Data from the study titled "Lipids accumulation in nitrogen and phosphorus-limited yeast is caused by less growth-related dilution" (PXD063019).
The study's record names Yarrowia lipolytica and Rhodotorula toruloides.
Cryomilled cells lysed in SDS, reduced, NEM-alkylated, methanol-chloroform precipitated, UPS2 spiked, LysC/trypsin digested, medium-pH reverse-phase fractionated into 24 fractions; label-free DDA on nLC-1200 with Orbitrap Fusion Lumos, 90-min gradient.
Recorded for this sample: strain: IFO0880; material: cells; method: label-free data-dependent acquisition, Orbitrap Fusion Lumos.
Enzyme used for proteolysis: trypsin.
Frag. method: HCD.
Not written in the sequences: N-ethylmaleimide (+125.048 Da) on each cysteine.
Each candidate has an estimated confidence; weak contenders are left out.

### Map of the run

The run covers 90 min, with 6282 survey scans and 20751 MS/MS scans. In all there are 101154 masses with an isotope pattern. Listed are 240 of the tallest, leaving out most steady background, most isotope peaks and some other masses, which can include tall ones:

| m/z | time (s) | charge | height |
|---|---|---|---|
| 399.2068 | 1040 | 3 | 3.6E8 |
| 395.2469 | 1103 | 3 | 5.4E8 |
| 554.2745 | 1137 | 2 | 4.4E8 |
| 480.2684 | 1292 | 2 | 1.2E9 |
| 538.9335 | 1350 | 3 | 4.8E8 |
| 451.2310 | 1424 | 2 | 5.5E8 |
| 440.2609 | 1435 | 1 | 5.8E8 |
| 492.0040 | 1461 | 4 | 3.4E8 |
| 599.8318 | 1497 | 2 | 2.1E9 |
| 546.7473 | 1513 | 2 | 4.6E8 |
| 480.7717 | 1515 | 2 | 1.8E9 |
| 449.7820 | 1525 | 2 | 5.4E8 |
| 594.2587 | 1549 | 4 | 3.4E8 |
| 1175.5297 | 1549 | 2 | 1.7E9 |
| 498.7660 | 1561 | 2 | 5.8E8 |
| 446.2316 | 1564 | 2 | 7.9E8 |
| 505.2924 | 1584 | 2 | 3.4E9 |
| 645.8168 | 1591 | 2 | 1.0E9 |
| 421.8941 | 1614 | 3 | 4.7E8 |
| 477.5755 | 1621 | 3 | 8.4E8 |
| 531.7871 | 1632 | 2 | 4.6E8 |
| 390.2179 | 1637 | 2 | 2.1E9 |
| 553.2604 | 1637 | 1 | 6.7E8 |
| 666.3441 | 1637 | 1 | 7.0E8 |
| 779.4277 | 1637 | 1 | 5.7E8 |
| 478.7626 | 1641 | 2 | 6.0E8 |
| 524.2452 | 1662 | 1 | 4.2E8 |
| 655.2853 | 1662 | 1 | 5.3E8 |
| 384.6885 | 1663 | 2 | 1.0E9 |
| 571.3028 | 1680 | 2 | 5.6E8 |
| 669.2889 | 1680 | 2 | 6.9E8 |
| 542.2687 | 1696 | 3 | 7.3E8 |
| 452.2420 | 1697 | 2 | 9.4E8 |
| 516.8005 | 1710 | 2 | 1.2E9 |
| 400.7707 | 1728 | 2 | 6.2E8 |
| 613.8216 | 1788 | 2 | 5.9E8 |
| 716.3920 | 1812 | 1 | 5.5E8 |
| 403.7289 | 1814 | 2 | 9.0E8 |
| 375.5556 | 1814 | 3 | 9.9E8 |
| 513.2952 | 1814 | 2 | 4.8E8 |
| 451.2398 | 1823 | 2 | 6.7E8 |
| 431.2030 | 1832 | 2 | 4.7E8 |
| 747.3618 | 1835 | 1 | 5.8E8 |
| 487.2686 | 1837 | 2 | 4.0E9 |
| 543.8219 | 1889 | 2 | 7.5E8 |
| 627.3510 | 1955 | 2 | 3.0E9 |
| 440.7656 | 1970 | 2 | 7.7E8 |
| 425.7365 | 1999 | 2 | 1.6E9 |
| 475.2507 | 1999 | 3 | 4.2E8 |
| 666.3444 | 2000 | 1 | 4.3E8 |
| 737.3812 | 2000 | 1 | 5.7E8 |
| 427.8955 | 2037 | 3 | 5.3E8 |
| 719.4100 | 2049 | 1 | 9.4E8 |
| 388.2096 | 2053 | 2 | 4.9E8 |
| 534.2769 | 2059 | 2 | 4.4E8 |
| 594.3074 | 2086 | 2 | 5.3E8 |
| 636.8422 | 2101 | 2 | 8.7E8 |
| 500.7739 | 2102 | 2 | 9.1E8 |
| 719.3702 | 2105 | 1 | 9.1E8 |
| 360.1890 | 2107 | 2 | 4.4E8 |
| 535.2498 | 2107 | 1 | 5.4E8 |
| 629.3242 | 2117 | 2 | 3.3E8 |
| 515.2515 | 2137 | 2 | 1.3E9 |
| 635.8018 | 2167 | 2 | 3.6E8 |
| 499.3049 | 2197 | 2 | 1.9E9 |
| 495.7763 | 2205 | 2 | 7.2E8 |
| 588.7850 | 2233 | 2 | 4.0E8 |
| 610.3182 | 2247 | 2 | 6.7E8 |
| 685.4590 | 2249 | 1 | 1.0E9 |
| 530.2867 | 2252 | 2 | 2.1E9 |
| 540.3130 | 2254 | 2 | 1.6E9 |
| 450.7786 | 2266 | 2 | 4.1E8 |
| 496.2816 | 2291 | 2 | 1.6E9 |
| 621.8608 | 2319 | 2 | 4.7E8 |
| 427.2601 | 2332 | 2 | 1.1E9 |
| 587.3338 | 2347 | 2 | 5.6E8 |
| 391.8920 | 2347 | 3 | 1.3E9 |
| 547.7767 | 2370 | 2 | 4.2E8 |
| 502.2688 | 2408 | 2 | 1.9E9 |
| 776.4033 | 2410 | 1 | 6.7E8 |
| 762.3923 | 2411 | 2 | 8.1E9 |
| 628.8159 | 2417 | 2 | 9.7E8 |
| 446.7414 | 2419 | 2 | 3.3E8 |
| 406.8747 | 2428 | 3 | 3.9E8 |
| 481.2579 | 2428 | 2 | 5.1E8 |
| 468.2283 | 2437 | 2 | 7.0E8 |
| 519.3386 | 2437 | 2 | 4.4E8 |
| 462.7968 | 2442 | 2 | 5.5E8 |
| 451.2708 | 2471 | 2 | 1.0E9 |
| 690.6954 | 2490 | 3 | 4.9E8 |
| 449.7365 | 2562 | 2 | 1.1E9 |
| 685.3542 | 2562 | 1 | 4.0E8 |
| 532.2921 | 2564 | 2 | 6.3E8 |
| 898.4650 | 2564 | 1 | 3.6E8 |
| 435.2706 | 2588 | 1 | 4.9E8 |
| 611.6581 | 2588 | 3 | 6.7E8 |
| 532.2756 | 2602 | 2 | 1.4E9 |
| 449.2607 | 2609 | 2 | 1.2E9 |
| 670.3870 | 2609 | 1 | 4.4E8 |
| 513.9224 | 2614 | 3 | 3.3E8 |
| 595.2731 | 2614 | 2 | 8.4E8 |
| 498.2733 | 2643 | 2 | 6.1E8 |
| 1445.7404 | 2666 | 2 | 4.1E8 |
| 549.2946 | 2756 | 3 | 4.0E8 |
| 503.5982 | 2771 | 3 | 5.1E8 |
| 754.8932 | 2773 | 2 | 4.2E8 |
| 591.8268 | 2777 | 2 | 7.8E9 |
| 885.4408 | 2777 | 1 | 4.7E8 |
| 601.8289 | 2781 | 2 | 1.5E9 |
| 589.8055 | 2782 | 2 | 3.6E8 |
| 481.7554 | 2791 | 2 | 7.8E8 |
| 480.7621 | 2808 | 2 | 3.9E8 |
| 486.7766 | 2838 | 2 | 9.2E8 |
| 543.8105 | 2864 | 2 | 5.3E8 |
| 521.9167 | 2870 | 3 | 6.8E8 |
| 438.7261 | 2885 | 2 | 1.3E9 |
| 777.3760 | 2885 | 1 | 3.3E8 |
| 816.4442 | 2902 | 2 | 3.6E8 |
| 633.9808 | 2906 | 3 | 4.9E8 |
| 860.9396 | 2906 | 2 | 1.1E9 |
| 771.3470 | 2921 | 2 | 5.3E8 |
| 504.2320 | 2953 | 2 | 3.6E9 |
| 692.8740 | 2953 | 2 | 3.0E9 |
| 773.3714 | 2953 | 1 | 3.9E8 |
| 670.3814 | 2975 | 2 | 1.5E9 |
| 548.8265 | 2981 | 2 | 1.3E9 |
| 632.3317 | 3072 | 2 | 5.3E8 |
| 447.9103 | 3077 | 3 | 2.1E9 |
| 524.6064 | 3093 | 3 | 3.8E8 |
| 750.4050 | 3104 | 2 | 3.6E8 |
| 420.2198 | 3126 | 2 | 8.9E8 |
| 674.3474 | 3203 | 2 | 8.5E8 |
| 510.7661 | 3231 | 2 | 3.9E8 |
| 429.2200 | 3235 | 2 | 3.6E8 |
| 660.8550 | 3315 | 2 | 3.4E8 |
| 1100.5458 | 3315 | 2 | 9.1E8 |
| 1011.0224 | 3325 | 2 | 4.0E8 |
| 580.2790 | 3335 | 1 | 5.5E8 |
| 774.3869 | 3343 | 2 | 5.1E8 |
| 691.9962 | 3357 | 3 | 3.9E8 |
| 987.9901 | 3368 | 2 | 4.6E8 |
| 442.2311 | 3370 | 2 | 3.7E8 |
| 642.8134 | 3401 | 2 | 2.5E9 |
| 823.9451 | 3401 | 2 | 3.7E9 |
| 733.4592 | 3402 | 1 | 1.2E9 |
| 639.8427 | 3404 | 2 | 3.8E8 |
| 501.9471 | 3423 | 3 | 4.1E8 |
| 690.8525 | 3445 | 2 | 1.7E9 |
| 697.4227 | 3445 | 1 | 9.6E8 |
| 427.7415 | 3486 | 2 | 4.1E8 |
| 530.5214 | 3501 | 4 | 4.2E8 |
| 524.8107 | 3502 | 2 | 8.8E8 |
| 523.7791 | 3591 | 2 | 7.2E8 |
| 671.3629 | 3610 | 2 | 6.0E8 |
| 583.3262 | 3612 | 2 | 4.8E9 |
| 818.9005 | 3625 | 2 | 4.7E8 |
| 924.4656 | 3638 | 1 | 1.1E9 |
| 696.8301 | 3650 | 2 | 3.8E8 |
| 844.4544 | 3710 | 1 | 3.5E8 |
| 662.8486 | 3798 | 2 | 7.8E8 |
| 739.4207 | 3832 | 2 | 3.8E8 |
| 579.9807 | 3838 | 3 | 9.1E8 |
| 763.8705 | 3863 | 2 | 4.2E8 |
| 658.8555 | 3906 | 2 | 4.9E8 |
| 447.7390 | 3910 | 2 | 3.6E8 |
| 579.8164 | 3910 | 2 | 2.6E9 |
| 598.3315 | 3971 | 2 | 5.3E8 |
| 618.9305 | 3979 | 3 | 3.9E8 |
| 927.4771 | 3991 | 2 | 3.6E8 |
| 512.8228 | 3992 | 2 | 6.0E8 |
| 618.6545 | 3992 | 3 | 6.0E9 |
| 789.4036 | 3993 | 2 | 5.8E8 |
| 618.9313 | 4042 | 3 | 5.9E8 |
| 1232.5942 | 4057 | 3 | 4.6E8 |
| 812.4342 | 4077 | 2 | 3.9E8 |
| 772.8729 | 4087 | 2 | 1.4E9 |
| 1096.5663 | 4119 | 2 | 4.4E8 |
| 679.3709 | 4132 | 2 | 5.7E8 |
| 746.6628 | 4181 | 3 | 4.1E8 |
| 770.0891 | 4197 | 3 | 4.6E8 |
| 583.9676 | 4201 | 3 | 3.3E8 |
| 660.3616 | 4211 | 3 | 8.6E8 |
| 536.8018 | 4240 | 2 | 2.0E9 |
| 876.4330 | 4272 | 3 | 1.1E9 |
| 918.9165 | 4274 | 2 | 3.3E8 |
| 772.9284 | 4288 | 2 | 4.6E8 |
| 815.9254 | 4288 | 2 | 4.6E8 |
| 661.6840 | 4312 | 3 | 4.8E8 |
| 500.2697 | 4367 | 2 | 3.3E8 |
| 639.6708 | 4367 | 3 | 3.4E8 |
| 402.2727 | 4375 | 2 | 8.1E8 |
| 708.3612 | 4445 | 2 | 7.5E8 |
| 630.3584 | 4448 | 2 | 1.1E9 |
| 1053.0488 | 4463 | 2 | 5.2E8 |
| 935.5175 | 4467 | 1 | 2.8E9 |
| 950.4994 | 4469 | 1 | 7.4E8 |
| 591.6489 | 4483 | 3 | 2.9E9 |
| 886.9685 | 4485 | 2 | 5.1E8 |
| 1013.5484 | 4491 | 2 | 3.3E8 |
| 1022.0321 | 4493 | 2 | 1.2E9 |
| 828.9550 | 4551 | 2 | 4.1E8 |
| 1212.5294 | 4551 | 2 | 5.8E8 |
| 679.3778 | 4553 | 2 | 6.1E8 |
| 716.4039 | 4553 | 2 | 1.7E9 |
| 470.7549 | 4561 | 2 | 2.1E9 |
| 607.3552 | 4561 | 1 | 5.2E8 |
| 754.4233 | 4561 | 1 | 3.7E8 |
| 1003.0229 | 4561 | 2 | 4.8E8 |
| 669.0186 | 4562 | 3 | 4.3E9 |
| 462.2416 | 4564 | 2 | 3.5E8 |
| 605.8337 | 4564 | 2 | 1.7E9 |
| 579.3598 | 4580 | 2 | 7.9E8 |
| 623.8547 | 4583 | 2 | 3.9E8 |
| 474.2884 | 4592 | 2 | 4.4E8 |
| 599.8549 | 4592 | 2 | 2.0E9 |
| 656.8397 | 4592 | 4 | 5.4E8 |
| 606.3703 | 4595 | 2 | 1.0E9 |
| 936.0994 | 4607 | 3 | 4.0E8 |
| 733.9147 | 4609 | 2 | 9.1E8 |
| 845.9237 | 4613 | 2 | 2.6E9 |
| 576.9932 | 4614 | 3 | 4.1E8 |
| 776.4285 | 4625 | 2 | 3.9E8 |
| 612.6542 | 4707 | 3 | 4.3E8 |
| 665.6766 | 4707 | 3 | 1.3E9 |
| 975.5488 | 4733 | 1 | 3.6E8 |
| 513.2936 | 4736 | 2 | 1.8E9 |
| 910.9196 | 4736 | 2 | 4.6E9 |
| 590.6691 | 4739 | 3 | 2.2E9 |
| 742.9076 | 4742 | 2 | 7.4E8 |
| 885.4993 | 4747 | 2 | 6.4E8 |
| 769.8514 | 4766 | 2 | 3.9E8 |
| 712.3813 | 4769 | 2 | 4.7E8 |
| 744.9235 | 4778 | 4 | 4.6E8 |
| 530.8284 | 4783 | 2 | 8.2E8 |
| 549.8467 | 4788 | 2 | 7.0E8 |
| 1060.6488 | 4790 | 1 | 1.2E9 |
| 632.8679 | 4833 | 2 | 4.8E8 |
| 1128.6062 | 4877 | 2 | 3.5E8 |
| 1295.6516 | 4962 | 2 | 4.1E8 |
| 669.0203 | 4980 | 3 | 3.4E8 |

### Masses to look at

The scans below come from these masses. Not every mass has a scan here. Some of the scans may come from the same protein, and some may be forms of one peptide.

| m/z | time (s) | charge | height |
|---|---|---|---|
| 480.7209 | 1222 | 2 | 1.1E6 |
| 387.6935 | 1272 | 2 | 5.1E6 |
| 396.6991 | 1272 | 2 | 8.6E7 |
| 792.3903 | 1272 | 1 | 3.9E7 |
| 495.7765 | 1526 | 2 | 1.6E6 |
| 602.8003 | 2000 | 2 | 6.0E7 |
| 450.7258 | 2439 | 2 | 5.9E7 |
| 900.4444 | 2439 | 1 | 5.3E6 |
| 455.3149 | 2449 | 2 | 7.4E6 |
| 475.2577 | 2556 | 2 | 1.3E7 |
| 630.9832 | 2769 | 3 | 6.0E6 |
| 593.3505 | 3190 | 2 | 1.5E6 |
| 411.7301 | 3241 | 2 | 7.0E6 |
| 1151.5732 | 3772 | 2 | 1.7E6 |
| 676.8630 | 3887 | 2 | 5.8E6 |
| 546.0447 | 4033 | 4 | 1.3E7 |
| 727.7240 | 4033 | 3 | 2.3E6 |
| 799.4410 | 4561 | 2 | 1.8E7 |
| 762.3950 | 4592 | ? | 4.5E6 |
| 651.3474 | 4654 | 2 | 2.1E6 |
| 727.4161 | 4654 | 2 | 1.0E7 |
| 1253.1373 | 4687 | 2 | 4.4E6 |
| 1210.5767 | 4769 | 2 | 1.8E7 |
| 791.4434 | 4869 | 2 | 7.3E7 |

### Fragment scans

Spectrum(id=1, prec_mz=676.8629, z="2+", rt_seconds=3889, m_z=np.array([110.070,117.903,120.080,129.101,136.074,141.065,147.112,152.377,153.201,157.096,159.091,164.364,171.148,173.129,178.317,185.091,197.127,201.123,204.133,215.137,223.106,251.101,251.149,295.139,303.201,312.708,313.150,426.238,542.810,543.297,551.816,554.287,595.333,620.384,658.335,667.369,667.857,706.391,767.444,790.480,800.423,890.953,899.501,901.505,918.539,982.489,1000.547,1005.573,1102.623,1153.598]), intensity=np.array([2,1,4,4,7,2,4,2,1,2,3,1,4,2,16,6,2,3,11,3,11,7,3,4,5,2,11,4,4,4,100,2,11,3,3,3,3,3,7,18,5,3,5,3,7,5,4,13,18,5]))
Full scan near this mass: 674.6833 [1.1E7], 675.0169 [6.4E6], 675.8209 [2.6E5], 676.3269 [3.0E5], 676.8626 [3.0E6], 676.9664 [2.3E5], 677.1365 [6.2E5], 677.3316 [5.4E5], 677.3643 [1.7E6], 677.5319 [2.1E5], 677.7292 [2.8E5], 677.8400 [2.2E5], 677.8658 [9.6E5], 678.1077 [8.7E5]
Rank 1: YSPSQIGAFVVGK (high, 99%)
Annotation: 120.080 -> imm. F | 129.101 -> y1-H2O | 136.074 -> imm. Y | 147.112 -> y1 | 157.096 -> int VG | 185.091 -> int SP | 204.133 -> y2 | 223.106 -> a2 | 251.101 -> b2 | 295.139 -> int PSQ-H2O | 303.201 -> y3 | 313.150 -> int PSQ | 542.810 -> y11-H2O²⁺ | 543.297 -> y11-NH3²⁺ | 551.816 -> y11²⁺ | 595.333 -> y12²⁺ | 620.384 -> y6 | 667.857 -> precursor-H2O²⁺ | 790.480 -> y8 | 901.505 -> y9-NH3 | 918.539 -> y9 | 1005.573 -> y10 | 1102.623 -> y11

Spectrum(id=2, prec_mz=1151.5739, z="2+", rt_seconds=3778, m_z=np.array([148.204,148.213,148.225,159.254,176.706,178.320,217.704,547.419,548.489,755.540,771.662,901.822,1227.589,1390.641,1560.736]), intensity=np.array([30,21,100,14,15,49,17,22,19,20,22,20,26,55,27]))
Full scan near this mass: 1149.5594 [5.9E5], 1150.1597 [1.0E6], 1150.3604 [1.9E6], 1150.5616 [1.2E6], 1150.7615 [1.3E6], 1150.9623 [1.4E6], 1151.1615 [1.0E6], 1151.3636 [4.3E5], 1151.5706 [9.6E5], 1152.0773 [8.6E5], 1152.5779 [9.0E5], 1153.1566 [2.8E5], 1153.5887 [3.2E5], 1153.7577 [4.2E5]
Rank 1: IINTASAAGIYGNFGQANYSAAK (low, 60%); alternatively anything else (low, 40%)
Annotation: 1227.589 -> y12 | 1390.641 -> y13 | 1560.736 -> y15

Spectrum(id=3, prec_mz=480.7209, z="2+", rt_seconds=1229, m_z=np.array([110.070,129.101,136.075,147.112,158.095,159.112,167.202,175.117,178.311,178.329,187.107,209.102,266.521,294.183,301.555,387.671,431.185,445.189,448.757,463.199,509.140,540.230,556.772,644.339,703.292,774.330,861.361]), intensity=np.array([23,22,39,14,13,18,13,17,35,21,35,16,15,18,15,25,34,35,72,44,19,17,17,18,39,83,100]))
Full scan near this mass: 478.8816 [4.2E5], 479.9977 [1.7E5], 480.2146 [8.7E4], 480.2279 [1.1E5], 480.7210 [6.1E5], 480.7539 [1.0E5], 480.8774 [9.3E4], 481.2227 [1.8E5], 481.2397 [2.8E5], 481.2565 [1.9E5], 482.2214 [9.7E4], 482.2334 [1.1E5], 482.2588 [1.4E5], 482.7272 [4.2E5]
Rank 1: VSAYCHR (high, 99%)
Annotation: 110.070 -> imm. H | 136.075 -> imm. Y | 159.112 -> a2 | 175.117 -> y1 | 187.107 -> b2 | 387.671 -> y5²⁺ | 431.185 -> y6²⁺ | 540.230 -> y3 | 703.292 -> y4 | 774.330 -> y5 | 861.361 -> y6

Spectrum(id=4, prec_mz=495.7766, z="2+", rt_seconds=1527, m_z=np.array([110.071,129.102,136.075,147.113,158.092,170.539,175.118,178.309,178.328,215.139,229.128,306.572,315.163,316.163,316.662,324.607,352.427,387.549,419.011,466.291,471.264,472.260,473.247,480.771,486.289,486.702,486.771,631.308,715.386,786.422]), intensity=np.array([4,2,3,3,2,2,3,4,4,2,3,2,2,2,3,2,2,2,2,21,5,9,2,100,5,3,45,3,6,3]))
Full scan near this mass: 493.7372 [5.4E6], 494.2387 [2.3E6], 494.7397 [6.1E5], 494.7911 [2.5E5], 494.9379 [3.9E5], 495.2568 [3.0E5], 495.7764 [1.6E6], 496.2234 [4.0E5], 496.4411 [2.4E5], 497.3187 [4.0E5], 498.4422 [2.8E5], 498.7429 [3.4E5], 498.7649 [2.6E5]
Rank 1: unidentified

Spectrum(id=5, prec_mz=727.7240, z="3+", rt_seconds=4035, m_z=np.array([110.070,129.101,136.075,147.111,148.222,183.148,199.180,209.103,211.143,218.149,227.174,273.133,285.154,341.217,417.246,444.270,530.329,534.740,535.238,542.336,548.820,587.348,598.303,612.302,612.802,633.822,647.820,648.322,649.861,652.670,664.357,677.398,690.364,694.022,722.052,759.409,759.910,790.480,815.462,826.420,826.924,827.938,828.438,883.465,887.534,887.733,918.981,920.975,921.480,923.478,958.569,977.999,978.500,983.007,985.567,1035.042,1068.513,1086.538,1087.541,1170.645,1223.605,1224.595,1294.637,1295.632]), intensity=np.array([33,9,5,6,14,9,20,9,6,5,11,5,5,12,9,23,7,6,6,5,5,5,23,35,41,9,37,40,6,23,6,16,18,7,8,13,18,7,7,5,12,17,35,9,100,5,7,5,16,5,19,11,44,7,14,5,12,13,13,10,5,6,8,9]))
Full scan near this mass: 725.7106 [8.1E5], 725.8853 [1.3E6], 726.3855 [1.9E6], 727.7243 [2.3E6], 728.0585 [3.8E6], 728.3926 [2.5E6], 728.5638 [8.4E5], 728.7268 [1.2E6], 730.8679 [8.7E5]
Rank 1: LLNWHATSYHAPIFLAQAK (high, 99%)
Annotation: 110.070 -> imm. H | 129.101 -> y1-H2O | 136.075 -> imm. Y | 147.111 -> y1 | 183.148 -> int PI-CO | 199.180 -> a2 | 209.103 -> int HA | 211.143 -> int PI | 218.149 -> y2 | 227.174 -> b2 | 341.217 -> b3 | 417.246 -> y4 | 444.270 -> y8²⁺ | 530.329 -> y5 | 542.336 -> int PIFLA | 612.302 -> b10²⁺ | 612.802 -> b10²⁺ iso1 | 647.820 -> b11²⁺ | 648.322 -> b11²⁺ iso1 | 664.357 -> b5 | 677.398 -> y6 | 722.052 -> precursor-NH3³⁺ | 759.409 -> y14²⁺ | 759.910 -> y14²⁺ iso1 | 790.480 -> y7 | 826.420 -> b14²⁺ | 827.938 -> y15²⁺ | 887.534 -> y8 | 920.975 -> y16²⁺ | 923.478 -> b8 | 958.569 -> y9 | 977.999 -> y17²⁺ | 1086.538 -> b9 | 1087.541 -> b9 iso1 | 1223.605 -> b10 | 1294.637 -> b11 | 1295.632 -> b11 iso1

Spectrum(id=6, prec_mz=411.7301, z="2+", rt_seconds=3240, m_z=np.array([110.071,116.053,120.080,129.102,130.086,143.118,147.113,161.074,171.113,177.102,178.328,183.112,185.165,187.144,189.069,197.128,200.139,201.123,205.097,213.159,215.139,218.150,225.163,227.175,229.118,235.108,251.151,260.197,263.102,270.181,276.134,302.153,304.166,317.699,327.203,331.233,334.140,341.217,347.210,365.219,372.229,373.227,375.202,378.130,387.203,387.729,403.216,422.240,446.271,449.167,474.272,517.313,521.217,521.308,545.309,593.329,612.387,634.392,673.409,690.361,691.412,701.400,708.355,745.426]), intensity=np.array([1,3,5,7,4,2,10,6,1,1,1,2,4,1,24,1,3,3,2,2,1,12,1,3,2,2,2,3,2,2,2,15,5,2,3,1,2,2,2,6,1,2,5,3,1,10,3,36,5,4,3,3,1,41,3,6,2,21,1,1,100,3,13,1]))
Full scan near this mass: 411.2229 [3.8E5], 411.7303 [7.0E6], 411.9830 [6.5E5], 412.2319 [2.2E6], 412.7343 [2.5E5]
Rank 1: MGLVGFAK (high, 99%)
Annotation: 120.080 -> imm. F | 129.102 -> y1-H2O | 130.086 -> y1-NH3 | 143.118 -> int GL-CO | 147.113 -> y1 | 161.074 -> a2 | 171.113 -> int GL | 177.102 -> int GF-CO | 185.165 -> int LV-CO | 189.069 -> b2 | 200.139 -> y2-H2O | 201.123 -> y2-NH3 | 205.097 -> int GF | 213.159 -> int LV | 218.150 -> y2 | 270.181 -> int GLV | 276.134 -> int GFA | 302.153 -> b3 | 304.166 -> int VGF | 317.699 -> y6²⁺ | 327.203 -> int GLVG | 347.210 -> y3-H2O | 365.219 -> y3 | 375.202 -> int VGFA | 403.216 -> precursor-NH3²⁺ | 422.240 -> y4 | 521.308 -> y5 | 634.392 -> y6 | 691.412 -> y7

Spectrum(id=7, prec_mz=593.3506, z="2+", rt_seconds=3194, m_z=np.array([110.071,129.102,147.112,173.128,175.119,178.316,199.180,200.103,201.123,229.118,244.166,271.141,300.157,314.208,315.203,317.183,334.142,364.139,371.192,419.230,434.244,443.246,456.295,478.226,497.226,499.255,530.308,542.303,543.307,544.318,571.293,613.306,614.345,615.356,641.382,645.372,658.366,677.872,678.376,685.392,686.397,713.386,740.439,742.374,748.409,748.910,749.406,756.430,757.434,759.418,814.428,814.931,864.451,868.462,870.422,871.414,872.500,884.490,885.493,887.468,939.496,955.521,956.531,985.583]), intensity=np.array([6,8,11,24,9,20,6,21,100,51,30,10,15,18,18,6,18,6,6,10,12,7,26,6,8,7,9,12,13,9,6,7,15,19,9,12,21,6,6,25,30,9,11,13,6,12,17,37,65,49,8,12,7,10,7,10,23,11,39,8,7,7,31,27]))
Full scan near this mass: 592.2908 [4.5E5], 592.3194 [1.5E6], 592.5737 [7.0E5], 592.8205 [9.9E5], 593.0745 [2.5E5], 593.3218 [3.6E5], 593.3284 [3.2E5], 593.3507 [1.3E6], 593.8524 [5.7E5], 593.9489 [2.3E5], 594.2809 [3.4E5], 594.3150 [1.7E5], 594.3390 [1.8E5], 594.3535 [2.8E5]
Rank 1: TVLITGAGAGLGR (fairly high, 90%)
Annotation: 173.128 -> a2 | 175.119 -> y1 | 200.103 -> int AGA | 201.123 -> b2 | 314.208 -> b3 | 530.308 -> y6 | 658.366 -> y8 | 759.418 -> y9 | 872.500 -> y10 | 985.583 -> y11

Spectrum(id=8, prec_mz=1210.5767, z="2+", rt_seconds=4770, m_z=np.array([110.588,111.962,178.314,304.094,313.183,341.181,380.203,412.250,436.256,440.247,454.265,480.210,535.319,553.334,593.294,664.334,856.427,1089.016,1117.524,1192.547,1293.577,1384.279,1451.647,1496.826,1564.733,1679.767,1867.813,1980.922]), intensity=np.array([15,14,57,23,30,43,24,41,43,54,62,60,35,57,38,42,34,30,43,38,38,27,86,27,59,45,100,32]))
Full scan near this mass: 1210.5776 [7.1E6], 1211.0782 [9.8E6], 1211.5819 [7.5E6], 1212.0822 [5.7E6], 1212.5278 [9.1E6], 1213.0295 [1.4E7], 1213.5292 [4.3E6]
Rank 1: VSGPVIGMDLGTTNSCVALM[+15.9949]EGK (high, 99%)
Annotation: 304.094 -> int GMD | 341.181 -> b4 | 440.247 -> b5 | 480.210 -> y4 | 535.319 -> b6-H2O | 553.334 -> b6 | 593.294 -> y5 | 664.334 -> y6 | 856.427 -> b9 | 1089.016 -> y20²⁺ | 1117.524 -> y21²⁺ | 1192.547 -> y10 | 1293.577 -> y11 | 1451.647 -> y13 | 1564.733 -> y14 | 1679.767 -> y15 | 1867.813 -> y17 | 1980.922 -> y18

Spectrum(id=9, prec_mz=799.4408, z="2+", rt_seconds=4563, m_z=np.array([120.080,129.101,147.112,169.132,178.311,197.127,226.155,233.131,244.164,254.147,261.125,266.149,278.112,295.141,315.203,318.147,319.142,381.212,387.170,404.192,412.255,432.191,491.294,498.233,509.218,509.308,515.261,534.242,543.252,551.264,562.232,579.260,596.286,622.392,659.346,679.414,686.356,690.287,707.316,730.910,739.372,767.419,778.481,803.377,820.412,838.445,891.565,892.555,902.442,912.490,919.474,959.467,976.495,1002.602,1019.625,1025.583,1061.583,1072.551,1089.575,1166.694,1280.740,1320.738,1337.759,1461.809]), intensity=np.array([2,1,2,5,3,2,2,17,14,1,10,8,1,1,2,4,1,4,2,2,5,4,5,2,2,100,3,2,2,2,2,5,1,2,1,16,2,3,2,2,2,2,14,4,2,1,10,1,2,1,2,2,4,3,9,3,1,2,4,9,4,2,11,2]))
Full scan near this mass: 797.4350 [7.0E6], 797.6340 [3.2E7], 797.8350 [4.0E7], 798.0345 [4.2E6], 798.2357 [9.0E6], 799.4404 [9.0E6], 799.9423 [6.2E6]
Rank 1: M[+15.9949]LGNFQLVGIPPAPK (high, 99%)
Annotation: 120.080 -> imm. F | 129.101 -> y1-H2O | 147.112 -> y1 | 197.127 -> b2-CH4SO | 226.155 -> y2-H2O | 233.131 -> a2 | 244.164 -> y2 | 261.125 -> b2 | 266.149 -> int PPA | 315.203 -> y3 | 318.147 -> b3 | 319.142 -> int GNF | 412.255 -> y4 | 432.191 -> b4 | 509.308 -> y5 | 515.261 -> b5-CH4SO | 551.264 -> a5 | 562.232 -> b5-NH3 | 579.260 -> b5 | 622.392 -> y6 | 679.414 -> y7 | 690.287 -> b6-NH3 | 707.316 -> b6 | 778.481 -> y8 | 803.377 -> b7-NH3 | 891.565 -> y9 | 902.442 -> b8-NH3 | 912.490 -> b9-CH4SO | 919.474 -> b8 | 959.467 -> b9-NH3 | 976.495 -> b9 | 1002.602 -> y10-NH3 | 1019.625 -> y10 | 1025.583 -> b10-CH4SO | 1061.583 -> a10 | 1072.551 -> b10-NH3 | 1089.575 -> b10 | 1166.694 -> y11 | 1280.740 -> y12 | 1320.738 -> y13-NH3 | 1337.759 -> y13

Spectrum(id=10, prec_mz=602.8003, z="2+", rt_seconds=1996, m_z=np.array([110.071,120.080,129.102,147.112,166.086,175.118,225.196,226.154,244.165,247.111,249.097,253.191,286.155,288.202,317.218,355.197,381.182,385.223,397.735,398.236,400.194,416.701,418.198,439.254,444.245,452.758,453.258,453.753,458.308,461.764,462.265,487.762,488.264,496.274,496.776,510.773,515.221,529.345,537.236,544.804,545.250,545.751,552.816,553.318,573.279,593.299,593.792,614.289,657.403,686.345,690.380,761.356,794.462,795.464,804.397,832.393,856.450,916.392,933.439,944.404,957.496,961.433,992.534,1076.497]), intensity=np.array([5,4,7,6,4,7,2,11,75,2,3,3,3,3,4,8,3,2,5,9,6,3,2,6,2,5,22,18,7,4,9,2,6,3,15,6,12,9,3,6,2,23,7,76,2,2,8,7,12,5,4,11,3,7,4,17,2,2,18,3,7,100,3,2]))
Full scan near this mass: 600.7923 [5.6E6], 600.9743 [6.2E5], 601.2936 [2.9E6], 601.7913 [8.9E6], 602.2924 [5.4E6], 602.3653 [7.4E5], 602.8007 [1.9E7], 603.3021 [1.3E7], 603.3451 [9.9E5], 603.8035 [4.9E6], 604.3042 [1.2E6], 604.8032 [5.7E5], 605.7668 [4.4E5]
Rank 1: RGADDVFAEPK (high, 99%)
Annotation: 120.080 -> imm. F | 129.102 -> y1-H2O | 147.112 -> y1 | 226.154 -> y2-H2O | 244.165 -> y2 | 355.197 -> y3-H2O | 381.182 -> b7²⁺ | 400.194 -> b4 | 416.701 -> b8²⁺ | 444.245 -> y4 | 515.221 -> b5 | 593.792 -> precursor-H2O²⁺ | 614.289 -> b6 | 690.380 -> y6 | 761.356 -> b7 | 804.397 -> a8 | 832.393 -> b8 | 933.439 -> a9 | 944.404 -> b9-NH3 | 961.433 -> b9

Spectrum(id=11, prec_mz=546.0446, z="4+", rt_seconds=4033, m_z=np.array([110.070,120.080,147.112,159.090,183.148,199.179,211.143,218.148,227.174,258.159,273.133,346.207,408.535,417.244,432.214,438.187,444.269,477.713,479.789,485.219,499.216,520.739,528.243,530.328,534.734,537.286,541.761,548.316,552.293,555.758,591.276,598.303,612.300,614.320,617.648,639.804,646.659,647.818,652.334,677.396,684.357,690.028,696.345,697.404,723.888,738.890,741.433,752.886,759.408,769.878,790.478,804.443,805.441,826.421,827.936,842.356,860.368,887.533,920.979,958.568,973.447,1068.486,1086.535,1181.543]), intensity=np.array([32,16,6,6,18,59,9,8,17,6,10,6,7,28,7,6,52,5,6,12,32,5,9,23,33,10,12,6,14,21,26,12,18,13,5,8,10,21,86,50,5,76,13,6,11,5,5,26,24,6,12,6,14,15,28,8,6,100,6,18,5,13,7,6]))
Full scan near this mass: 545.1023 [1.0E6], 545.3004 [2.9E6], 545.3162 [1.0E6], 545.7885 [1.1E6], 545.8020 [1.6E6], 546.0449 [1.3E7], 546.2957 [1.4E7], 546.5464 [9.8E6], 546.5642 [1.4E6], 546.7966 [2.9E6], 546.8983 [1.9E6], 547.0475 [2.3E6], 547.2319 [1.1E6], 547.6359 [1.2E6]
Same neutral mass as scan 5, in a different charge state and at about the same time. Recurring here: that scan's y6, y7, y8, y8²⁺, y9, y14²⁺, y15²⁺ and y16²⁺.
Rank 1: LLNWHATSYHAPIFLAQAK (high, 99%)
Annotation: 110.070 -> imm. H | 120.080 -> imm. F | 147.112 -> y1 | 159.090 -> imm. W | 183.148 -> int PI-CO | 199.179 -> a2 | 211.143 -> int PI | 218.148 -> y2 | 227.174 -> b2 | 346.207 -> y3 | 408.535 -> b10³⁺ | 417.244 -> y4 | 432.214 -> b11³⁺ | 438.187 -> int NWH | 444.269 -> y8²⁺ | 479.789 -> y9²⁺ | 530.328 -> y5 | 548.316 -> y10²⁺ | 552.293 -> y15³⁺ | 612.300 -> b10²⁺ | 614.320 -> y16³⁺ | 647.818 -> b11²⁺ | 652.334 -> y17³⁺ | 677.396 -> y6 | 690.028 -> y18³⁺ | 696.345 -> b12²⁺ | 723.888 -> y13²⁺ | 752.886 -> b13²⁺ | 759.408 -> y14²⁺ | 790.478 -> y7 | 826.421 -> b14²⁺ | 827.936 -> y15²⁺ | 887.533 -> y8 | 920.979 -> y16²⁺ | 958.568 -> y9 | 1086.535 -> b9

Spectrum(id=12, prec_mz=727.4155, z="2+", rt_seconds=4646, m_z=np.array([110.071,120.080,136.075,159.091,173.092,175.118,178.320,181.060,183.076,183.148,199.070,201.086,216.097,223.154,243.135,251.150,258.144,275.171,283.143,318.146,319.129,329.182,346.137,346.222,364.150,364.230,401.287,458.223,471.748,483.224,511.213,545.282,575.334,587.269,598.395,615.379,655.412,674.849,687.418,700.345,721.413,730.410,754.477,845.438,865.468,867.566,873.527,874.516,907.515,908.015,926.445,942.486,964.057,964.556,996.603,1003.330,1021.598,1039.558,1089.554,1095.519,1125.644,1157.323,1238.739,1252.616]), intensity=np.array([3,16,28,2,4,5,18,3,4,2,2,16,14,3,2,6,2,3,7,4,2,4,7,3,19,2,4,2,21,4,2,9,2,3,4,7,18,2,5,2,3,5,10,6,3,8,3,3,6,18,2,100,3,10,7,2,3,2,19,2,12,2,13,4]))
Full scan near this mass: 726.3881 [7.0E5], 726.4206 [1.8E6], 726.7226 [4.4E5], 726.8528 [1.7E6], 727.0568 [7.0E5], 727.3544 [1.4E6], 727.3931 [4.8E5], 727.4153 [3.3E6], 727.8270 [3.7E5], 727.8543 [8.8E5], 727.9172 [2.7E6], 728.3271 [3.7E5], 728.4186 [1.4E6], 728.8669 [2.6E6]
Rank 1: SQLEQ[+0.9840]LVGPLIQK (high, 99%)
Annotation: 199.070 -> b2-NH3 | 216.097 -> b2 | 258.144 -> y2-NH3 | 275.171 -> y2 | 329.182 -> b3 | 458.223 -> b4 | 587.269 -> b5 | 598.395 -> y5 | 655.412 -> y6 | 700.345 -> b6 | 754.477 -> y7 | 867.566 -> y8 | 996.603 -> y9 | 1125.644 -> y10 | 1238.739 -> y11

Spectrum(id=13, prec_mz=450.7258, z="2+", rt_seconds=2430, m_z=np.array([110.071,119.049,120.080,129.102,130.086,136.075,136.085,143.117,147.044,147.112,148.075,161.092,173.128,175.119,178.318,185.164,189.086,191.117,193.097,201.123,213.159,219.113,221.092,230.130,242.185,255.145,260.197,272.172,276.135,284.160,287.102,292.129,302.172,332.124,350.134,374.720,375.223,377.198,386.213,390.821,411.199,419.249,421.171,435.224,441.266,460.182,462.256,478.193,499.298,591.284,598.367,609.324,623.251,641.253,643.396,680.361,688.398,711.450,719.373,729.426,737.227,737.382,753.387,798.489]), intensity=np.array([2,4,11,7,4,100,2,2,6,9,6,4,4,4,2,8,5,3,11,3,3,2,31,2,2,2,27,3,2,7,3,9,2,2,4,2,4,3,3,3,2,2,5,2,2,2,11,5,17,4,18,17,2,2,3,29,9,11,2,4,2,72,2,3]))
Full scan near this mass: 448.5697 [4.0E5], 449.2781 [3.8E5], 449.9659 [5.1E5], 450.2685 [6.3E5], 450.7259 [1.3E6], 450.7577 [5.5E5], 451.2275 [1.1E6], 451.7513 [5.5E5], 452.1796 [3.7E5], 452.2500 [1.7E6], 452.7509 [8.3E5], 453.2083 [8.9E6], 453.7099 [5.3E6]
Rank 1: YGAFSDIK (high, 99%)
Annotation: 120.080 -> imm. F | 129.102 -> y1-H2O | 130.086 -> y1-NH3 | 136.075 -> imm. Y | 147.112 -> y1 | 191.117 -> int AF-CO | 193.097 -> a2 | 219.113 -> int AF | 221.092 -> b2 | 242.185 -> y2-H2O | 260.197 -> y2 | 276.135 -> int GAF | 292.129 -> b3 | 332.124 -> int FSD-H2O | 350.134 -> int FSD | 375.223 -> y3 | 421.171 -> int AFSD | 462.256 -> y4 | 609.324 -> y5 | 623.251 -> b6-H2O | 641.253 -> b6 | 680.361 -> y6 | 719.373 -> y7-H2O | 737.382 -> y7

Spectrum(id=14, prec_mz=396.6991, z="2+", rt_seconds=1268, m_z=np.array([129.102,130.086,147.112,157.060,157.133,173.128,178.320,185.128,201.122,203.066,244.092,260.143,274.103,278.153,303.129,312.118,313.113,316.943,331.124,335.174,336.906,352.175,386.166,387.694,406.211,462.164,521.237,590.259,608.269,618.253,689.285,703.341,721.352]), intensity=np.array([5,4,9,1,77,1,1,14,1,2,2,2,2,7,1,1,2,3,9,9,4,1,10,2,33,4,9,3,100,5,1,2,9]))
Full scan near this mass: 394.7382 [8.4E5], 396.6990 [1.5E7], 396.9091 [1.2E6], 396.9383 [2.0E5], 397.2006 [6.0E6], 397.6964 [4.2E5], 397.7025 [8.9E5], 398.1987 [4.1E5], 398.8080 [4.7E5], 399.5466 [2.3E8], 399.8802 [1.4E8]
Rank 1: ALSDAGMK (high, 99%)
Annotation: 129.102 -> y1-H2O | 130.086 -> y1-NH3 | 147.112 -> y1 | 157.133 -> a2 | 173.128 -> int LS-CO | 185.128 -> b2 | 201.122 -> int LS | 203.066 -> int SD | 244.092 -> int DAG | 260.143 -> y2-H2O | 274.103 -> int SDA | 278.153 -> y2 | 331.124 -> int SDAG | 335.174 -> y3 | 352.175 -> y7-H2O²⁺ | 387.694 -> precursor-H2O²⁺ | 406.211 -> y4 | 521.237 -> y5 | 590.259 -> y6-H2O | 608.269 -> y6 | 703.341 -> y7-H2O | 721.352 -> y7

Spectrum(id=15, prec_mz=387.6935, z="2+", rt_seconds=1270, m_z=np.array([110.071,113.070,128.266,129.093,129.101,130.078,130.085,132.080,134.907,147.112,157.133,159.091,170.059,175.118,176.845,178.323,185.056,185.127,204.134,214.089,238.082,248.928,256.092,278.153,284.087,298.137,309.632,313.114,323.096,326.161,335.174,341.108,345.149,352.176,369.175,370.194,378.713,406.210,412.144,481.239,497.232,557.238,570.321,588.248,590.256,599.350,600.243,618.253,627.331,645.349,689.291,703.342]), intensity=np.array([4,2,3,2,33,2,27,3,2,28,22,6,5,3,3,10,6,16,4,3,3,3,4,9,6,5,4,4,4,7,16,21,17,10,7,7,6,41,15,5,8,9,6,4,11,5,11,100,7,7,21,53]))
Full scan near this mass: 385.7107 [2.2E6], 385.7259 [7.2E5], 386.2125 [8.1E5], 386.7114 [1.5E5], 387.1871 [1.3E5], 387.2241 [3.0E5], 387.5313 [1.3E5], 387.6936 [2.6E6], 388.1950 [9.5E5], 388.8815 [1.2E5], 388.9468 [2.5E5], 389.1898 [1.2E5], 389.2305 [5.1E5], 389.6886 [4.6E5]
Relative to scan 14, the neutral mass is about 18.01 Da lighter. The peaks in common include scan 14's b2, y1, y2, y3 and y4. Shifted by that mass: that scan's y6 to 590.256, y7 to 703.342.
Rank 1: ALSD[-18.0106]AGMK (low, 50%); alternatively ALS[-18.0106]DAGMK (low, 40%)
Positional isomers that this scan does not fully resolve.
Annotation, taking the likeliest candidate: 129.101 -> y1-H2O | 130.085 -> y1-NH3 | 147.112 -> y1 | 157.133 -> a2 | 185.056 -> int SD[-18.0106] | 185.127 -> b2 | 238.082 -> int SD[-18.0106]A-H2O | 256.092 -> int SD[-18.0106]A | 278.153 -> y2 | 298.137 -> int LSD[-18.0106] | 313.114 -> int SD[-18.0106]AG | 335.174 -> y3 | 352.176 -> y7²⁺ | 369.175 -> b4 | 406.210 -> y4 | 497.232 -> b6 | 590.256 -> y6 | 703.342 -> y7

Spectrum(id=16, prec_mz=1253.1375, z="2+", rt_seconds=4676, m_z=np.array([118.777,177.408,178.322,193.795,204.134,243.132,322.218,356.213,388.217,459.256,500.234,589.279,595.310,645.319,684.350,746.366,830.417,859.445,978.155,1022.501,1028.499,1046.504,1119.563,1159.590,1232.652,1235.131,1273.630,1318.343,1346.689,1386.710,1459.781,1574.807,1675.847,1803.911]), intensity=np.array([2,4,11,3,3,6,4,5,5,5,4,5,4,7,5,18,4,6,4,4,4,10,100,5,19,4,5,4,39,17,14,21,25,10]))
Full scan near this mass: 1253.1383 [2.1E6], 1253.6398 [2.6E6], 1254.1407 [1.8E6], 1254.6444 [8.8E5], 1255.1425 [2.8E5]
Rank 1: IELSSTAQTDINLPYITADASGPK (high, 99%)
Annotation: 243.132 -> b2 | 356.213 -> b3 | 388.217 -> y4 | 459.256 -> y5 | 645.319 -> y7 | 684.350 -> b7-H2O | 746.366 -> y8 | 830.417 -> b8 | 859.445 -> y9 | 1022.501 -> y10 | 1028.499 -> b10-H2O | 1046.504 -> b10 | 1119.563 -> y11 | 1159.590 -> b11 | 1232.652 -> y12 | 1273.630 -> b12 | 1346.689 -> y13 | 1386.710 -> b13 | 1459.781 -> y14 | 1574.807 -> y15 | 1675.847 -> y16 | 1803.911 -> y17

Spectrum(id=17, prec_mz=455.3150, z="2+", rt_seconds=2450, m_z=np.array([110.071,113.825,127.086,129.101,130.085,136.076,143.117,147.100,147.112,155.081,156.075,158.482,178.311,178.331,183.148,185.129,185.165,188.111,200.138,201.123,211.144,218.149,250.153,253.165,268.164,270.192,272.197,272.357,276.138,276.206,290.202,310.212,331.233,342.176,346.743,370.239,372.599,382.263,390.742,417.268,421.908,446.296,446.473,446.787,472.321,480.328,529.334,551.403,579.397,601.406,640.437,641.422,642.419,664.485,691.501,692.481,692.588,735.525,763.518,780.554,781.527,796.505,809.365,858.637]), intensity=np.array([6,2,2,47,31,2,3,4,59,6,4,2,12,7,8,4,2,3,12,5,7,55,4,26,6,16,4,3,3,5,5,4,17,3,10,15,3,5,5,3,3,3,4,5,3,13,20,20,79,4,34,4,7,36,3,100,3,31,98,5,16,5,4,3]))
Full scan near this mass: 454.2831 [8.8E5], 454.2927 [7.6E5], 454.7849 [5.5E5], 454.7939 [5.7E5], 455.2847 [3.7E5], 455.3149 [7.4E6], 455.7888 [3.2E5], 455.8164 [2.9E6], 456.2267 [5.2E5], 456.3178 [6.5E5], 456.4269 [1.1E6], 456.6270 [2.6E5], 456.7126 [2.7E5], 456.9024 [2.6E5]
Rank 1: LRPLVLAK (high, 99%)
Annotation: 129.101 -> y1-H2O | 130.085 -> y1-NH3 | 147.112 -> y1 | 183.148 -> int PL-CO | 185.129 -> int LA | 200.138 -> y2-H2O | 201.123 -> y2-NH3 | 211.144 -> int PL | 218.149 -> y2 | 253.165 -> b2-NH3 | 270.192 -> b2 | 272.197 -> y5²⁺ | 290.202 -> b5²⁺ | 310.212 -> int PLV | 331.233 -> y3 | 346.743 -> b6²⁺ | 382.263 -> b7²⁺ | 480.328 -> b4 | 551.403 -> a5 | 579.397 -> b5 | 640.437 -> y6 | 664.485 -> a6 | 692.481 -> b6 | 735.525 -> a7 | 763.518 -> b7

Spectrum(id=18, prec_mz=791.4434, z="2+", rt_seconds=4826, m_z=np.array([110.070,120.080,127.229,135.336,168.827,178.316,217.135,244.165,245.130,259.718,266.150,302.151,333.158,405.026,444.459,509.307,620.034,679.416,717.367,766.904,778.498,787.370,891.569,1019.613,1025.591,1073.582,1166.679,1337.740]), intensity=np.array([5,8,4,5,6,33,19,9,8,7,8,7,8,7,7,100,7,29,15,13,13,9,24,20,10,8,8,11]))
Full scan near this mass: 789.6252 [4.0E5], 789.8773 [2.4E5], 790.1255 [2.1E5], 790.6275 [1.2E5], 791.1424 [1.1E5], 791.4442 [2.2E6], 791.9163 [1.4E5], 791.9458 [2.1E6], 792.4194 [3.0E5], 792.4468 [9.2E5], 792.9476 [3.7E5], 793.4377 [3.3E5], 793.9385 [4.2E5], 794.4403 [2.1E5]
Against scan 9, the neutral mass is about 15.99 Da lighter. Recurring here: scan 9's y2, y5, y7, y9, y10, y11 and y13. Moved by the same mass: that scan's b2 to 245.130, b3 to 302.151, b10 to 1073.582.
Rank 1: MLGNFQLVGIPPAPK (high, 99%)
Annotation: 120.080 -> imm. F | 217.135 -> a2 | 244.165 -> y2 | 245.130 -> b2 | 266.150 -> int PPA | 302.151 -> b3 | 509.307 -> y5 | 679.416 -> y7 | 787.370 -> b7-NH3 | 891.569 -> y9 | 1019.613 -> y10 | 1073.582 -> b10 | 1166.679 -> y11 | 1337.740 -> y13

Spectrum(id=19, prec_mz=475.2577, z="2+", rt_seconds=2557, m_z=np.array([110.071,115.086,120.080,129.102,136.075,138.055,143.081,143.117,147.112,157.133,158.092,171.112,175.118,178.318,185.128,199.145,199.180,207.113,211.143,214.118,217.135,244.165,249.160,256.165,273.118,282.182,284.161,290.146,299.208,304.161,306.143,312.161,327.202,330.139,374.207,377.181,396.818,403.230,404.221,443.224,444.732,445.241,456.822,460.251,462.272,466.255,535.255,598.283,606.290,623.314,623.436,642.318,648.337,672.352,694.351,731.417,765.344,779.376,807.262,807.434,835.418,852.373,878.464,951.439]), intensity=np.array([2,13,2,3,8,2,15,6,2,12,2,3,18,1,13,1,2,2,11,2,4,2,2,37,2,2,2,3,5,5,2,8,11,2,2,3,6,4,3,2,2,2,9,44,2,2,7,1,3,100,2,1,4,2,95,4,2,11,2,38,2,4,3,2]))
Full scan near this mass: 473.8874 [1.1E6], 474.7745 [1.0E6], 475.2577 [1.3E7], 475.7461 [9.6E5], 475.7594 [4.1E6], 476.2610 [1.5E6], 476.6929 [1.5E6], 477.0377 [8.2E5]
Rank 1: AALAYGLDR (high, 99%)
Annotation: 115.086 -> a2 | 136.075 -> imm. Y | 143.081 -> b2 | 143.117 -> int GL-CO | 157.133 -> int AL-CO | 158.092 -> y1-NH3 | 171.112 -> int GL | 175.118 -> y1 | 185.128 -> int AL | 256.165 -> b3 | 273.118 -> y2-NH3 | 290.146 -> y2 | 299.208 -> a4 | 312.161 -> y5²⁺ | 327.202 -> b4 | 403.230 -> y3 | 404.221 -> y7²⁺ | 443.224 -> y4-NH3 | 460.251 -> y4 | 466.255 -> precursor-H2O²⁺ | 606.290 -> y5-NH3 | 623.314 -> y5 | 694.351 -> y6 | 807.434 -> y7 | 878.464 -> y8

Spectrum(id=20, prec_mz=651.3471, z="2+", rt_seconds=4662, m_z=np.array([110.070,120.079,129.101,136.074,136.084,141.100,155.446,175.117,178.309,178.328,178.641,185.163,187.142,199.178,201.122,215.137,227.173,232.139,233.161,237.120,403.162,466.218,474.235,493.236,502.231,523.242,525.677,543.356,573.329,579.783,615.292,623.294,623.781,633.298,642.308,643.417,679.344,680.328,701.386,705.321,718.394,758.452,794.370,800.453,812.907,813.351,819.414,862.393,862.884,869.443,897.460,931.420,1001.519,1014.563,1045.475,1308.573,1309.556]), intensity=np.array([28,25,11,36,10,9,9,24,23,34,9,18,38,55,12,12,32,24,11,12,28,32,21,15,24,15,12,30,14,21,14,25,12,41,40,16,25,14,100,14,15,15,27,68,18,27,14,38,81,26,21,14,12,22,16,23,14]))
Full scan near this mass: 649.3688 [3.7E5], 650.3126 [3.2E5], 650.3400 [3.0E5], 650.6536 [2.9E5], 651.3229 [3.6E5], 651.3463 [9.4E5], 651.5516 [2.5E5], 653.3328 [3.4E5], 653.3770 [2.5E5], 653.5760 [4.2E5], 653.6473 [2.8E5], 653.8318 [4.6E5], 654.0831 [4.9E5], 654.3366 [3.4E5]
Rank 1: VGMDVVGAIIDGR (low, 45%); alternatively VGMDVVGAILDGR (low, 45%)
Leucine and isoleucine cannot be told apart here.
Annotation, taking the likeliest candidate: 129.101 -> a2 | 175.117 -> y1 | 232.139 -> y2 | 403.162 -> b4 | 474.235 -> a5 | 502.231 -> b5 | 573.329 -> y5 | 701.386 -> y7 | 800.453 -> y8 | 1014.563 -> y10

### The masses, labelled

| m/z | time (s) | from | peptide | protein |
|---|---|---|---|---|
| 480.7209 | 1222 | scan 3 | VSAYCHR | 4-amino-5-hydroxymethyl-2-methylpyrimidine phosphate synthase (A0A0K3CR45) |
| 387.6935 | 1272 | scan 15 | ALSD[-18.0106]AGMK (site uncertain) | Iron-sulfur cluster biogenesis chaperone, mitochondrial (A0A061B5K6) |
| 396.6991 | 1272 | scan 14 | ALSDAGMK | Iron-sulfur cluster biogenesis chaperone, mitochondrial (A0A061B5K6) |
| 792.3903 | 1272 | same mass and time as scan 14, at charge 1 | ALSDAGMK | Iron-sulfur cluster biogenesis chaperone, mitochondrial (A0A061B5K6) |
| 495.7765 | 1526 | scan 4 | not assigned | - |
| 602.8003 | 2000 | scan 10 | RGADDVFAEPK | 4-amino-5-hydroxymethyl-2-methylpyrimidine phosphate synthase (A0A0K3CR45) |
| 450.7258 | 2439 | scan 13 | YGAFSDIK | Putative multifunctional beta-oxidation protein (A0A2S9ZWJ2) |
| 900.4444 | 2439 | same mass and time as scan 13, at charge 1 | YGAFSDIK | Putative multifunctional beta-oxidation protein (A0A2S9ZWJ2) |
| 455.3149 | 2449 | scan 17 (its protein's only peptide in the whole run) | LRPLVLAK | dipeptidyl-peptidase III (A0A0K3CRE9) (rests on one peptide) |
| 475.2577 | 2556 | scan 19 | AALAYGLDR | Iron-sulfur cluster biogenesis chaperone, mitochondrial (A0A061B5K6) |
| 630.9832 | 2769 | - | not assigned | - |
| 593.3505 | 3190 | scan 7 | TVLITGAGAGLGR | Putative multifunctional beta-oxidation protein (A0A2S9ZWJ2) |
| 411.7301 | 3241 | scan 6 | MGLVGFAK | Putative multifunctional beta-oxidation protein (A0A2S9ZWJ2) |
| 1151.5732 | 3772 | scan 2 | IINTASAAGIYGNFGQANYSAAK (uncertain) | Putative multifunctional beta-oxidation protein (A0A2S9ZWJ2), if the peptide is right |
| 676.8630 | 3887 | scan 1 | YSPSQIGAFVVGK | Iron-sulfur cluster biogenesis chaperone, mitochondrial (A0A061B5K6) |
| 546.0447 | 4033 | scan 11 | LLNWHATSYHAPIFLAQAK | 4-amino-5-hydroxymethyl-2-methylpyrimidine phosphate synthase (A0A0K3CR45) |
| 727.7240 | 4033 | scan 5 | LLNWHATSYHAPIFLAQAK | 4-amino-5-hydroxymethyl-2-methylpyrimidine phosphate synthase (A0A0K3CR45) |
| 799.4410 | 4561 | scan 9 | M[+15.9949]LGNFQLVGIPPAPK | Iron-sulfur cluster biogenesis chaperone, mitochondrial (A0A061B5K6) |
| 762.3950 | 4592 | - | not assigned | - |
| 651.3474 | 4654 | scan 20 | VGMDVVGAIIDGR (I or L uncertain) | 4-amino-5-hydroxymethyl-2-methylpyrimidine phosphate synthase (A0A0K3CR45) |
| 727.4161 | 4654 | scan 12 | SQLEQ[+0.9840]LVGPLIQK | Iron-sulfur cluster biogenesis chaperone, mitochondrial (A0A061B5K6) |
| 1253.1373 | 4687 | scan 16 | IELSSTAQTDINLPYITADASGPK | Iron-sulfur cluster biogenesis chaperone, mitochondrial (A0A061B5K6) |
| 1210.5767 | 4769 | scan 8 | VSGPVIGMDLGTTNSCVALM[+15.9949]EGK | Iron-sulfur cluster biogenesis chaperone, mitochondrial (A0A061B5K6) |
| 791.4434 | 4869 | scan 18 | MLGNFQLVGIPPAPK | Iron-sulfur cluster biogenesis chaperone, mitochondrial (A0A061B5K6) |

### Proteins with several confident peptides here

- Scans 1, 8, 9, 12, 14, 15, 16, 18 and 19: 7 peptides of Iron-sulfur cluster biogenesis chaperone, mitochondrial (RHTO0S_10e00210g, A0A061B5K6). These scans cover residues 31-53, 141-153, 206-214, 297-320, 329-341, 349-356 and 479-493 of its 660 residues.
- Scans 3, 5, 10, 11 and 20: 4 peptides of 4-amino-5-hydroxymethyl-2-methylpyrimidine phosphate synthase (FGENESH: predicted gene_15.82, A0A0K3CR45). These scans cover residues 9-27, 148-160, 233-243 and 286-292 of its 351 residues.
- Scans 6, 7 and 13: 3 peptides of Putative multifunctional beta-oxidation protein (AAT19DRAFT_11362, A0A2S9ZWJ2). These scans cover residues 161-168, 309-321 and 836-843 of its 890 residues. Scan 2 may belong here too.